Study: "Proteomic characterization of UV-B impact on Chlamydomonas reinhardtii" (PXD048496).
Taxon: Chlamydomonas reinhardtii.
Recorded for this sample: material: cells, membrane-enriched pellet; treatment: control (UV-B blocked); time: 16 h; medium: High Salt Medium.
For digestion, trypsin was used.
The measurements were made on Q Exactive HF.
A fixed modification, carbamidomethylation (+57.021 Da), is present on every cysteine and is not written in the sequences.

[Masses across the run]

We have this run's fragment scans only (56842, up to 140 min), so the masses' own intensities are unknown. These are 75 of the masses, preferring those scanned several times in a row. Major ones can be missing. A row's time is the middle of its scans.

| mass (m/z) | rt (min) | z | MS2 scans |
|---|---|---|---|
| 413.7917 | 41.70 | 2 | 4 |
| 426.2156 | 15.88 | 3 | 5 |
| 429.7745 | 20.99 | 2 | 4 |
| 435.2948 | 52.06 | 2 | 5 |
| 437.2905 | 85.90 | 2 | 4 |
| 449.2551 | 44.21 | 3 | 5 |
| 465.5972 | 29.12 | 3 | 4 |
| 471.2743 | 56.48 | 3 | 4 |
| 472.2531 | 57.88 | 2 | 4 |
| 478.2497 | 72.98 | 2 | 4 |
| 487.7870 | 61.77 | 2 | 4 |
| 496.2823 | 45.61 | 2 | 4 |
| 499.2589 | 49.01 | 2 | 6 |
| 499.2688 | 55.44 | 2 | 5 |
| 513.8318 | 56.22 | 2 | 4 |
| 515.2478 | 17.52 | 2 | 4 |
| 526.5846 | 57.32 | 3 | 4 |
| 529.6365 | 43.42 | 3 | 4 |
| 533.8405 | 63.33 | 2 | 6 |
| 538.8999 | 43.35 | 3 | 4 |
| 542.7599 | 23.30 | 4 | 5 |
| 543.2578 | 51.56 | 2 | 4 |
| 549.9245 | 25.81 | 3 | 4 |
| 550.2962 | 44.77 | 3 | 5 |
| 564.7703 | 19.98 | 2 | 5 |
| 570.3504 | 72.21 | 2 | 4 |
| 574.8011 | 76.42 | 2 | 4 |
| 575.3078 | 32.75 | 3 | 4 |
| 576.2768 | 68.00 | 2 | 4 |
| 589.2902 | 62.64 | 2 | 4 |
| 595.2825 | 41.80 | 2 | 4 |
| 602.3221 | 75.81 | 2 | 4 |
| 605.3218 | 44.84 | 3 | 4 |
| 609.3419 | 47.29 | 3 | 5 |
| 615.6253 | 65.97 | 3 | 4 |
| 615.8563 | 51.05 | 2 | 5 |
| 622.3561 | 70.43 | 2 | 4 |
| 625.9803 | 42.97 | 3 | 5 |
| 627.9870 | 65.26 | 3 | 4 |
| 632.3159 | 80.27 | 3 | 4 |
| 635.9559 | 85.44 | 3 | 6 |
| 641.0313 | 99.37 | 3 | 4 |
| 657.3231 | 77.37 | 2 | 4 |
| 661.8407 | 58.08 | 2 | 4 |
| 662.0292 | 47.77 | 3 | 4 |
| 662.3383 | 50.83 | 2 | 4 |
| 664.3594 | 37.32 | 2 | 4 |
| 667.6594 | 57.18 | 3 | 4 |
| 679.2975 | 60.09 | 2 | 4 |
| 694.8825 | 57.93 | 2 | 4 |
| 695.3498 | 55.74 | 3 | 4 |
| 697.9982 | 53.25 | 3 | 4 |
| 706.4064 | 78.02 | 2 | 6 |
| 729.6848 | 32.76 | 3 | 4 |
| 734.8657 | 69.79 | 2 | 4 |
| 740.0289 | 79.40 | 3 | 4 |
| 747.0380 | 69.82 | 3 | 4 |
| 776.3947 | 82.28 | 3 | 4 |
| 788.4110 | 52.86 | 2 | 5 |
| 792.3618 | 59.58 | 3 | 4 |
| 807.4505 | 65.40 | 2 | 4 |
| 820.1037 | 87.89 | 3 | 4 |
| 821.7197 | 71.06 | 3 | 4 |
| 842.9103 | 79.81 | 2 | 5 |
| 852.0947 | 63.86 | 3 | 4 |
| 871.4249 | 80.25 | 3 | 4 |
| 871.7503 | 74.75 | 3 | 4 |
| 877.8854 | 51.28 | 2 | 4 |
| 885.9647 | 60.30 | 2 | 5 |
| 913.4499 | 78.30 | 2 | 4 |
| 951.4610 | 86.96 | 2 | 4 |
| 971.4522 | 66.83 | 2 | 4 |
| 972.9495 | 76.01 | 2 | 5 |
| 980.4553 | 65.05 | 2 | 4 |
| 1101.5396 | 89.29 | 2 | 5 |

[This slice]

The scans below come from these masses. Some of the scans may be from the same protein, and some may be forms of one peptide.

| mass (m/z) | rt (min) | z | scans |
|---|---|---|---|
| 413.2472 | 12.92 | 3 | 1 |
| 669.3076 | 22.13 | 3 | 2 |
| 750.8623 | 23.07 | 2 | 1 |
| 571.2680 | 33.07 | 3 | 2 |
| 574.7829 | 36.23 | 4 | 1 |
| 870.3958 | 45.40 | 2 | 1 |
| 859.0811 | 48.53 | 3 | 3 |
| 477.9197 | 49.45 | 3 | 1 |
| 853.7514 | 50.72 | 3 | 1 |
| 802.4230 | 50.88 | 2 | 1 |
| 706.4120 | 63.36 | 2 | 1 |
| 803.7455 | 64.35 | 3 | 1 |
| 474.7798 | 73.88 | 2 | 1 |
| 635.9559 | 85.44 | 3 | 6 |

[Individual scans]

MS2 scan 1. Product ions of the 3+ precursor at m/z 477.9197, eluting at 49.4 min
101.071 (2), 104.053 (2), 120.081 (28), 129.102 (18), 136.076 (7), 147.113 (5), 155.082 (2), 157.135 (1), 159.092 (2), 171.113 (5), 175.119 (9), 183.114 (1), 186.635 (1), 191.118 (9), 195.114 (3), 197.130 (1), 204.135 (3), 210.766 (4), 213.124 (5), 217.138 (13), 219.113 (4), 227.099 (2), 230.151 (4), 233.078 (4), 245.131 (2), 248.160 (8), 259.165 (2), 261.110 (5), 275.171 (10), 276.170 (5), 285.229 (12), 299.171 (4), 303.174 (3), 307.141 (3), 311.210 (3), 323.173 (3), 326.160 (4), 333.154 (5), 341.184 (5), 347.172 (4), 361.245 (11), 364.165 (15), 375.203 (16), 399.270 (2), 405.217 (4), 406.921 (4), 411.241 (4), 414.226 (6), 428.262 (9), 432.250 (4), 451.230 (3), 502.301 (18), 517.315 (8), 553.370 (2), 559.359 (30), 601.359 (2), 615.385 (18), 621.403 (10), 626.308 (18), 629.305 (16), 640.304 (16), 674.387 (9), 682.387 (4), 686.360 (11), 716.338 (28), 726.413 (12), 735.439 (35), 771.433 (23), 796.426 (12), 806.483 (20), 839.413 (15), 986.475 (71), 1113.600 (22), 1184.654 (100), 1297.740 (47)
Explained peaks: y1 +K (147.113) | y2 +C (307.141) | y3 +G (364.165) | y5 +YL (640.304) | y7 +AQ (839.413) | y8 +F (986.475) | b2 +AV (171.113) | y1-18 (129.102) | b4-18 (428.262) | int(FAQ) (347.172) | immonium Q (101.071) | immonium F (120.081) | immonium Y (136.076)
First choice: AVFKFAQYLGCK
Confidence: 0.99
Probably mixed in: FANLFLTK (2+, m/z 477.28): b2 (219.113) | y2 (248.160) | b3 (333.154) | y3 (361.245) | y6 (735.439) | y7 (806.483)

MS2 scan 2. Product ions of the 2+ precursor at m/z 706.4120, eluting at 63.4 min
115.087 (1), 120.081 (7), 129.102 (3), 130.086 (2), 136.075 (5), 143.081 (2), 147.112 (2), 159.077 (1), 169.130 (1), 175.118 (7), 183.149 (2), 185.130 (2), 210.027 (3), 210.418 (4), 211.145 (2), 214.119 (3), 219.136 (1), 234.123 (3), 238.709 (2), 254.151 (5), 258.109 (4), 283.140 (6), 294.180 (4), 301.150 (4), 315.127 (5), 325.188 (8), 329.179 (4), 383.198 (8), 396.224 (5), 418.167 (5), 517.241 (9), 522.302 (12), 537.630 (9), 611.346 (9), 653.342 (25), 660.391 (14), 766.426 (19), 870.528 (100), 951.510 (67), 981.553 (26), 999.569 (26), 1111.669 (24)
Explained peaks: y1 +K (147.112) | y6 (660.391) | y8 +PL (870.528) | y10 +LQ (1111.669) | b2 +AA (143.081) | b3 +A (214.119) | b4 +S (301.150) | y1-18 (129.102) | y1-17 (130.086) | y9-17 (981.553) | b4-18 (283.140) | b5-18 (396.224) | a2 (115.087) | int(AS) (159.077) | int(PL-28) (183.149) | int(AL) (185.130) | int(PL) (211.145) | int(SLQ) (329.179)
First choice: AAASLQPLIDTALK
Confidence: 0.90

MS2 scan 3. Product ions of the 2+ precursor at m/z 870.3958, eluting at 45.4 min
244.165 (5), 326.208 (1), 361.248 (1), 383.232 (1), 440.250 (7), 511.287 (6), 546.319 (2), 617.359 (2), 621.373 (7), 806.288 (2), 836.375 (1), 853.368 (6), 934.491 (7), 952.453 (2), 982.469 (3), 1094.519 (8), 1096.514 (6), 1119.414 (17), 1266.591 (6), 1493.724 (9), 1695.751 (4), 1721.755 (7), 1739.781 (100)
Explained peaks: y5 (621.373) | y8 +PTD (934.491) | y9 +C (1094.519) | y11 +TA (1266.591) | b6 (806.288) | b9 +PTD (1119.414) | precursor (1739.781)
First choice: [+27.9949]-RCETACPTDFLSVR
Confidence: 0.40
Close rivals: another sequence or form (0.60)

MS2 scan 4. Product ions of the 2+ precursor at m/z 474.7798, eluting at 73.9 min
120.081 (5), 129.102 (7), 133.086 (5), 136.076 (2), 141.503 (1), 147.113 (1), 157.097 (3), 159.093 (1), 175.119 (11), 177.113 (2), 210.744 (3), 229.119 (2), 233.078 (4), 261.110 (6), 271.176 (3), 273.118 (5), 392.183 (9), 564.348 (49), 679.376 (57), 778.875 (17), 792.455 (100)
Explained peaks: y1 +R (175.119) | y4 +YLL (564.348) | y5 +D (679.376) | y6 +L (792.455) | b2 +GV (157.097) | y2-17 (271.176) | a2 (129.102) | int(LD) (229.119) | int(LDY) (392.183) | immonium Y (136.076)
First choice: GVLDYLLR
Confidence: 0.99

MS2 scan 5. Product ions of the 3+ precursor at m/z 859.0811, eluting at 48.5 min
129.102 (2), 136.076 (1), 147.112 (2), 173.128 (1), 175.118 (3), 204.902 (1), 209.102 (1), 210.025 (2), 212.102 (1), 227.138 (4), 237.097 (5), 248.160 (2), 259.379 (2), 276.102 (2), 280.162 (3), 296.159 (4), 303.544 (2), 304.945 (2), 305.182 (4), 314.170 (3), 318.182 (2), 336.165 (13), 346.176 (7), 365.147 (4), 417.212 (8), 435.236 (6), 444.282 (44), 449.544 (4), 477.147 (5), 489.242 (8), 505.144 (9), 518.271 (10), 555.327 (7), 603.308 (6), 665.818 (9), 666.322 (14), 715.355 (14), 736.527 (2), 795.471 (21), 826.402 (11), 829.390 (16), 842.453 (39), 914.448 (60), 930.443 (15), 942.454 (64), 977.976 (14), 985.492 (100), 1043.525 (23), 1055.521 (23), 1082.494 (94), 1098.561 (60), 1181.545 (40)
Explained peaks: y1 +K (147.112) | y2 +T (248.160) | y3 +G (305.182) | y5 +HL (555.327) | y6 +C (715.355) | y8 +AQ (914.448) | y9 +A (985.492) | y10 +L (1098.561) | b2 +[+42.0106]-AL (227.138) | b3 +S (314.170) | b8 (942.454) | b11^2 +IQM[+15.9949] (665.818) | y1-18 (129.102) | b3-18 (296.159) | int(QM[+15.9949]) (276.102) | b11^2 isotope (666.322)
First choice: [+42.0106]-ALSQKEQDIQM[+15.9949]M[+15.9949]LAAQCHLGTK
Confidence: 0.99

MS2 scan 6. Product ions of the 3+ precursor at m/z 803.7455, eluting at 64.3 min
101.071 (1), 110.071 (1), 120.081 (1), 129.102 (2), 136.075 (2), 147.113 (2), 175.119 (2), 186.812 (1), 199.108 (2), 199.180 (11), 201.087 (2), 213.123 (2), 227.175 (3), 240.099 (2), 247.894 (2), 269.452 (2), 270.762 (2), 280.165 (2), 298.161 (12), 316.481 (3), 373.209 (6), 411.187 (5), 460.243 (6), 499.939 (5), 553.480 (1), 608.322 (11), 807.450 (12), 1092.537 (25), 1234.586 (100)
Explained peaks: y1 +K (147.113) | y3 +PE (373.209) | y4 +S (460.243) | y12 (1234.586) | b2 +LI (227.175) | y1-18 (129.102) | a2 (199.180) | immonium Q (101.071) | immonium F (120.081)
First choice: LISDTFEQLKPGLSSFADSPEK
Confidence: 0.60
Close rivals: another sequence or form (0.40)

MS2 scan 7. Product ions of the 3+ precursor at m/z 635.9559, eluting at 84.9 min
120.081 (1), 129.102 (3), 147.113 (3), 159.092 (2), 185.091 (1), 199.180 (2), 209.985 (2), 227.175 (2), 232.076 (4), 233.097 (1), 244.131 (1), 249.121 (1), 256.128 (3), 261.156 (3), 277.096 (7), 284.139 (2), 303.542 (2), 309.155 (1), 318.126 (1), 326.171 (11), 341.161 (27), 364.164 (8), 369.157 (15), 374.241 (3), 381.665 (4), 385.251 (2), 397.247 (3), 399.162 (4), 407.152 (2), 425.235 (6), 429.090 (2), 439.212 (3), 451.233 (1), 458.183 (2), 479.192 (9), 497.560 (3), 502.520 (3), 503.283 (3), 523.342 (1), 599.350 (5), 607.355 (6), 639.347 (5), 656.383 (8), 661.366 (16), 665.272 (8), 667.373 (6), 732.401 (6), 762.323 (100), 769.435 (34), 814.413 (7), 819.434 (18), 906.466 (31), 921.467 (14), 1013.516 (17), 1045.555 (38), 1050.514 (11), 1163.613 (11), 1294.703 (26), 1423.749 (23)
Explained peaks: y1 +K (147.113) | y3 +GC (364.164) | y4 +D (479.192) | y5 +W (665.272) | y6 +P (762.323) | y6^2 (381.665) | b2 +AC (232.076) | y1-18 (129.102) | int(PLD) (326.171) | int(PWD) (399.162) | immonium W (159.092)
First choice: ACPLDVLEM[+15.9949]VPWDGCK
Confidence: 0.90

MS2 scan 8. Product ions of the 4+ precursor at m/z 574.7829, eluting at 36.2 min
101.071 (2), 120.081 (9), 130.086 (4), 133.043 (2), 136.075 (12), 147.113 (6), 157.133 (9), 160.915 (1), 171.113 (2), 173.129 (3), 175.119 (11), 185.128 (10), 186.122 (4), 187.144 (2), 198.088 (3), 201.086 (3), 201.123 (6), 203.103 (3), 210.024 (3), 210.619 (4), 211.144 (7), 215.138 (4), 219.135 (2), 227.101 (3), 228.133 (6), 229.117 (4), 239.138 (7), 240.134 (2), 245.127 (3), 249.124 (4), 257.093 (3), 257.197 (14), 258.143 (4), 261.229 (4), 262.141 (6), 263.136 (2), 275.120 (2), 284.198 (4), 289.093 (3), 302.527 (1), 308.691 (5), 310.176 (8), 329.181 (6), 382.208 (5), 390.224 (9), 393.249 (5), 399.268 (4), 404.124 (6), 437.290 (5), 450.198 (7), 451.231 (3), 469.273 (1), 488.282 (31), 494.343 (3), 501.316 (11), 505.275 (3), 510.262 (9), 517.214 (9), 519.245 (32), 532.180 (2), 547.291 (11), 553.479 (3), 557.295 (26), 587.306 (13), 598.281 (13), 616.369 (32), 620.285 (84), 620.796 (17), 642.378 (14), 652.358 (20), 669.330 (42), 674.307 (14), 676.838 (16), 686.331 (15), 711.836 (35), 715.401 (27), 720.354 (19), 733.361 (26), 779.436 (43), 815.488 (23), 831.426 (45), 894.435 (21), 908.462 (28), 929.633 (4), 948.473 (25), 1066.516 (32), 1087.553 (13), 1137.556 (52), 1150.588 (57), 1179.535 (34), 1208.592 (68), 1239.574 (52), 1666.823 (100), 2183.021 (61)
Explained peaks: y1 +R (175.119) | y4 +EAL (488.282) | y5 +K (616.369) | y5^2 (308.691) | y6 +Y (779.436) | y6^2 (390.224) | y10 (1239.574) | y10^2 (620.285) | y11^2 +L (676.838) | y14 +GKE (1666.823) | y18 (2183.021) | b4 (517.214) | y8-18^2 (510.262) | int(KEA) (329.181) | int(CQD) (404.124) | immonium Q (101.071) | immonium C(cam) (133.043) | immonium Y (136.075)
First choice: LCQDLGKELSDEEYKEALR
Confidence: 0.99

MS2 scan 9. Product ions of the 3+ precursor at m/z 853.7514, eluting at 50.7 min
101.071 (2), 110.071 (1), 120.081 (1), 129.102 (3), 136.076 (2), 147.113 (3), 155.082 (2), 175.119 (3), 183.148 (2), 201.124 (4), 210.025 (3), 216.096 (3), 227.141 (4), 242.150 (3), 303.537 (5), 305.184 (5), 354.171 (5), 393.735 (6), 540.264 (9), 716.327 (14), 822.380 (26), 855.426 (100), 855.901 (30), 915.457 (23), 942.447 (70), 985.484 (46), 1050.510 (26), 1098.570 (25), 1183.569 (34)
Relative to scan 5, this peptide measures about 15.99 Da lighter. Recurring here: that scan's b2, b8, y1, y3, y9 and y10.
Explained peaks: y1 +K (147.113) | y3 +GT (305.184) | y9 (985.484) | y10 +L (1098.570) | b2 +[+42.0106]-AL (227.141) | b8 (942.447) | y1-18 (129.102) | y4-17^2 (201.124) | y18-18^2 (1050.510) | immonium Q (101.071) | immonium H (110.071)
First choice: [+42.0106]-ALSQKEQDIQM[+15.9949]MLAAQCHLGTK
Confidence: 0.65
Close rivals: [+42.0106]-ALSQKEQDIQMM[+15.9949]LAAQCHLGTK (0.25)
The fragments leave the site open.

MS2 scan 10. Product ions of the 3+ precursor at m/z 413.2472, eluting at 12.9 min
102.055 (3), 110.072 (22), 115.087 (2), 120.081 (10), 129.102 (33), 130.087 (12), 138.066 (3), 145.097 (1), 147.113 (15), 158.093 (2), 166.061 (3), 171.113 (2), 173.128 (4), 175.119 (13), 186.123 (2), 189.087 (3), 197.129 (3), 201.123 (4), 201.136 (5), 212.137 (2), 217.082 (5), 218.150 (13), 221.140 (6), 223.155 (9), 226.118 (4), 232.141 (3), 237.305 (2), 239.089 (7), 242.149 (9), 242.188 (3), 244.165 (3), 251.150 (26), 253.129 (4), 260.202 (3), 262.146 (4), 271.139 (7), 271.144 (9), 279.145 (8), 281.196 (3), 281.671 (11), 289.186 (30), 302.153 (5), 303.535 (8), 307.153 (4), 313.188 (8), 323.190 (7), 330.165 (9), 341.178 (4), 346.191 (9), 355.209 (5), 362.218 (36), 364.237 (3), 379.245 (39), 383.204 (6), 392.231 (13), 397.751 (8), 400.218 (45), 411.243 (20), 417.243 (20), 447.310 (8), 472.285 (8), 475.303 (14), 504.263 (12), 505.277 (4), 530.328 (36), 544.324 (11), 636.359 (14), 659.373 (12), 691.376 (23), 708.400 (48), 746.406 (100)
Explained peaks: y1 +K (147.113) | y2 +A (218.150) | y3 +A (289.186) | y3^2 (145.097) | y4 +Q (417.243) | y5 +L (530.328) | y6 +E (659.373) | y7 +S (746.406) | b2 +KL (242.188) | b3 +H (379.245) | b6 +ISE (708.400) | b7^2 +L (411.243) | y1-18 (129.102) | y1-17 (130.087) | y2-17 (201.123) | y4-17 (400.218) | b3-17 (362.218) | b4-17 (475.303) | b5-17^2 (281.671) | b6-17 (691.376) | b6-17^2 (346.191) | int(SE-28) (189.087) | int(SE) (217.082) | int(LH-28) (223.155) | int(LQ) (242.149) | int(LH) (251.150) | int(QAA) (271.139) | int(LQA) (313.188) | int(ISE) (330.165) | int(LHI) (364.237) | immonium E (102.055) | immonium H (110.072)
First choice: KLHISELQAAK
Confidence: 0.99

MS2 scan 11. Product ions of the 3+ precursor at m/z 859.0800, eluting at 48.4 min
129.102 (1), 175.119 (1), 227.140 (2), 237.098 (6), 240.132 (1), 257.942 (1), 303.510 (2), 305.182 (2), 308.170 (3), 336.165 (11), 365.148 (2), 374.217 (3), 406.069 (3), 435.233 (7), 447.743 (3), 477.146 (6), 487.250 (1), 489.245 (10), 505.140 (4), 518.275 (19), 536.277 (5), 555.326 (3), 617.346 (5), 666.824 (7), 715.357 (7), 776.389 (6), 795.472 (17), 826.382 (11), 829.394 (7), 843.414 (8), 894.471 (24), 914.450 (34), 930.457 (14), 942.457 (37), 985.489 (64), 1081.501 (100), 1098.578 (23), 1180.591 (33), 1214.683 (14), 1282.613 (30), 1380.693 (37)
Same precursor as scan 5 and at about the same time. The peaks in common include scan 5's b2, b8, y3, y5, y6, y8, y9 and y10.
Explained peaks: y3 +GTK (305.182) | y5 +HL (555.326) | y6 +C (715.357) | y7 +Q (843.414) | y8 +A (914.450) | y9 +A (985.489) | y10 +L (1098.578) | b2 +[+42.0106]-AL (227.140) | b8 (942.457) | y1-18 (129.102) | y7-17 (826.382) | int(HLG) (308.170)
First choice: [+42.0106]-ALSQKEQDIQM[+15.9949]M[+15.9949]LAAQCHLGTK
Confidence: 0.90

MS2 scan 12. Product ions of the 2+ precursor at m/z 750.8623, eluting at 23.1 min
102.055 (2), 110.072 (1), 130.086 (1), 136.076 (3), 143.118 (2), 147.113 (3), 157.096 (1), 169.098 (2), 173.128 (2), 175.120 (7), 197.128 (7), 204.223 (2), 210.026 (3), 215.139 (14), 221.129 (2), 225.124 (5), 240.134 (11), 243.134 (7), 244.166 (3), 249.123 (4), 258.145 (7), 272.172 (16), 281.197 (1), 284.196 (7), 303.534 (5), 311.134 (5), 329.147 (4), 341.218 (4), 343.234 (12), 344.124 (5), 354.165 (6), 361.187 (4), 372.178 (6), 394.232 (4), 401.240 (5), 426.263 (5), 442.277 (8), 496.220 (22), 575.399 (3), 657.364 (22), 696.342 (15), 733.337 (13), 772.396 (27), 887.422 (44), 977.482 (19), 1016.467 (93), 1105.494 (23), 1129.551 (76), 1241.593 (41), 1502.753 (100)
Explained peaks: y1 +R (175.120) | y2 +P (272.172) | y4 +AV (442.277) | y6 +NT (657.364) | y7 +D (772.396) | y8 +D (887.422) | y9 +E (1016.467) | y10 +L (1129.551) | b2 +EI (243.134) | b3 +E (372.178) | b2-18 (225.124) | b3-18 (354.165) | a1 (102.055) | a2 (215.139) | int(VP) (197.128)
First choice: EIELEDDNTAVPR
Confidence: 0.99

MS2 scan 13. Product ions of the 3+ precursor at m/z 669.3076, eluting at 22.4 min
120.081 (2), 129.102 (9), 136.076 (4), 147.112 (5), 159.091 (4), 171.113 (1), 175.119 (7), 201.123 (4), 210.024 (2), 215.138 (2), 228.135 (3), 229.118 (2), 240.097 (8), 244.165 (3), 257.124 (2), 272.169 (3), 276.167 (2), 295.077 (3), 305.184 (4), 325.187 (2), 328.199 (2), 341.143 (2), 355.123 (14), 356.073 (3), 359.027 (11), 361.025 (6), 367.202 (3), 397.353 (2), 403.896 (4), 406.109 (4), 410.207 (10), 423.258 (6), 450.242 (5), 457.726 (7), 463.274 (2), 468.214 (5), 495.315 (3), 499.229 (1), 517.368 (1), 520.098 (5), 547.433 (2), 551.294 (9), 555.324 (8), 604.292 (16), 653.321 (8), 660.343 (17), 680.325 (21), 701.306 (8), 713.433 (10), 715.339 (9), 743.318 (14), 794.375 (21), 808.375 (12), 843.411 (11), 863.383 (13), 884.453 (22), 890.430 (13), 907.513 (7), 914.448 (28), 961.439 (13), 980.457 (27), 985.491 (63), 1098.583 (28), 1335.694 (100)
Compared with scan 11, the neutral mass is about 569.32 Da lighter. Recurring here: scan 11's y3, y5, y7, y8, y9 and y10.
Explained peaks: y1 +K (147.112) | y3 +GT (305.184) | y5 +HL (555.324) | y7 +QC (843.411) | y8 +A (914.448) | y8^2 (457.726) | y9 +A (985.491) | y10 +L (1098.583) | y1-18 (129.102) | y4-17^2 (201.123) | b2-18 (240.097) | b3-18 (355.123) | b4-18 (468.214)
First choice: EQDIQM[+15.9949]M[+15.9949]LAAQCHLGTK
Confidence: 0.90

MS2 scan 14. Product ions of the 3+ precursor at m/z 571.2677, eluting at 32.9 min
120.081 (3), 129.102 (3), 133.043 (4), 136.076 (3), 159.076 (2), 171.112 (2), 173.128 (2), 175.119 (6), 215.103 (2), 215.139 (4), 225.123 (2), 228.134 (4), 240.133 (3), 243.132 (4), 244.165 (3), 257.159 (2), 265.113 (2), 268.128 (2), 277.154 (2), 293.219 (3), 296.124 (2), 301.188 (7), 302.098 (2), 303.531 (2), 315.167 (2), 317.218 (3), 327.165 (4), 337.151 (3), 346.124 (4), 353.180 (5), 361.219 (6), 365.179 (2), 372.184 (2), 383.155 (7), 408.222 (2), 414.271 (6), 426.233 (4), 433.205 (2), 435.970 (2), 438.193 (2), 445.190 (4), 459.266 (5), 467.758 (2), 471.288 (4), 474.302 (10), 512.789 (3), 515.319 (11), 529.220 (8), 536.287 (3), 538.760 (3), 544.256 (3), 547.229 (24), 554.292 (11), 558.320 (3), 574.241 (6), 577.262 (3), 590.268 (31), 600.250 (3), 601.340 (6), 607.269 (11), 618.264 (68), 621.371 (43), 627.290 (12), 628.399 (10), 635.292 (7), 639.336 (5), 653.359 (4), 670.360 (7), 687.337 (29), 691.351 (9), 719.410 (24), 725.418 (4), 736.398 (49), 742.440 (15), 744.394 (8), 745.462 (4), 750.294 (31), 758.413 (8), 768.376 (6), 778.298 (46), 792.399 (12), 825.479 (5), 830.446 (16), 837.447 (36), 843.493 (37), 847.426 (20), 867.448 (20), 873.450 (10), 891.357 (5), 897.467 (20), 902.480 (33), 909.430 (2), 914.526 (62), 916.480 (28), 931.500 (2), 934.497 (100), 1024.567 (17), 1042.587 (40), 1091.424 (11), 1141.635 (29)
Explained peaks: y1 +R (175.119) | y3 +SV (361.219) | y4 +L (474.302) | y5 +F (621.371) | y6 +D (736.398) | y7 +T (837.447) | y8 +P (934.497) | y8^2 (467.758) | b4 (547.229) | b5 +A (618.264) | b6 +C (778.298) | b9 +PTD (1091.424) | y2-17 (257.159) | y8-18 (916.480) | y9-18^2 (538.760) | b4-18 (529.220) | b4-18^2 (265.113) | b5-18 (600.250) | a5 (590.268) | immonium F (120.081) | immonium C(cam) (133.043)
First choice: RCETACPTDFLSVR
Confidence: 0.99
Probably mixed in: VTGSVQVQATNLTLGPK (3+, m/z 571.66): y2 (244.165) | y3 (301.188) | y4 (414.271) | y5 (515.319) | y6 (628.399) | y8 (843.493) | y9 (914.526) | y10 (1042.587)

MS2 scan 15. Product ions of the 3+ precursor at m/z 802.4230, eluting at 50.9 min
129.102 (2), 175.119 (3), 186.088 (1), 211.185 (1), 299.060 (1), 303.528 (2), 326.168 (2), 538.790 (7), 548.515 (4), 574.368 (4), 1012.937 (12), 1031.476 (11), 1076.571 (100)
Explained peaks: y1 +R (175.119) | y5 (574.368) | y9 (1076.571) | y9^2 (538.790) | b9 (1031.476)
First choice: LKESCEQVGIALPFEEASLKR selected as M+1
Confidence: 0.60
Close rivals: another sequence or form (0.40)

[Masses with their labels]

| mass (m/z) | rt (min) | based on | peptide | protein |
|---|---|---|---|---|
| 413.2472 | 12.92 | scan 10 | KLHISELQAAK | Uncharacterized protein (A8HT91) |
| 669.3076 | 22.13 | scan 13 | EQDIQM[+15.9949]M[+15.9949]LAAQCHLGTK | CHLREDRAFT_126059 |
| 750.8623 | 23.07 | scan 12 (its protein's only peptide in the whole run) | EIELEDDNTAVPR | Brix domain-containing protein (A0A2K3DBD9) (rests on one peptide) |
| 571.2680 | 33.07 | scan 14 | RCETACPTDFLSVR | psaC |
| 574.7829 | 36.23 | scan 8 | LCQDLGKELSDEEYKEALR | EF-hand domain-containing protein (A0A2K3E5V6) |
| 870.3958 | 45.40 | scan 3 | [+27.9949]-RCETACPTDFLSVR (only a guess) | psaC, if the peptide is right |
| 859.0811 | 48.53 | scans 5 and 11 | [+42.0106]-ALSQKEQDIQM[+15.9949]M[+15.9949]LAAQCHLGTK | CHLREDRAFT_126059 |
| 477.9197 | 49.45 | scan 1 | AVFKFAQYLGCK | CHLREDRAFT_126059 |
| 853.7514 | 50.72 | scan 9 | [+42.0106]-ALSQKEQDIQM[+15.9949]MLAAQCHLGTK (site uncertain) | CHLREDRAFT_126059 |
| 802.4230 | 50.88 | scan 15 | LKESCEQVGIALPFEEASLKR selected as M+1 (uncertain) | Uncharacterized protein (A8HT91), if the peptide is right |
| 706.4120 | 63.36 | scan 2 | AAASLQPLIDTALK | Apyrase (A0A2K3DNI0) |
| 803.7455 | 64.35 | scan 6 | LISDTFEQLKPGLSSFADSPEK (uncertain) | Apyrase (A0A2K3DNI0), if the peptide is right |
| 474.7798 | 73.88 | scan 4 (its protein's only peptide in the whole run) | GVLDYLLR | Spermatogenesis-associated protein 20-like TRX domain-containing protein (A0A2K3DJW1) (rests on one peptide) |
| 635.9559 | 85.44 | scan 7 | ACPLDVLEM[+15.9949]VPWDGCK | psaC |

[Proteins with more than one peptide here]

- Scans 1, 5, 9, 11 and 13: 3 peptides of Small ribosomal subunit protein uS2 (CHLREDRAFT_126059, A8IB25). These scans cover residues 2-23 and 81-92 of its 279 residues.
- Scans 7 and 14: 2 peptides of Photosystem I iron-sulfur center (psaC, Q00914). These scans cover residues 20-35 and 53-66 of its 81 residues. Scan 3 may belong here too.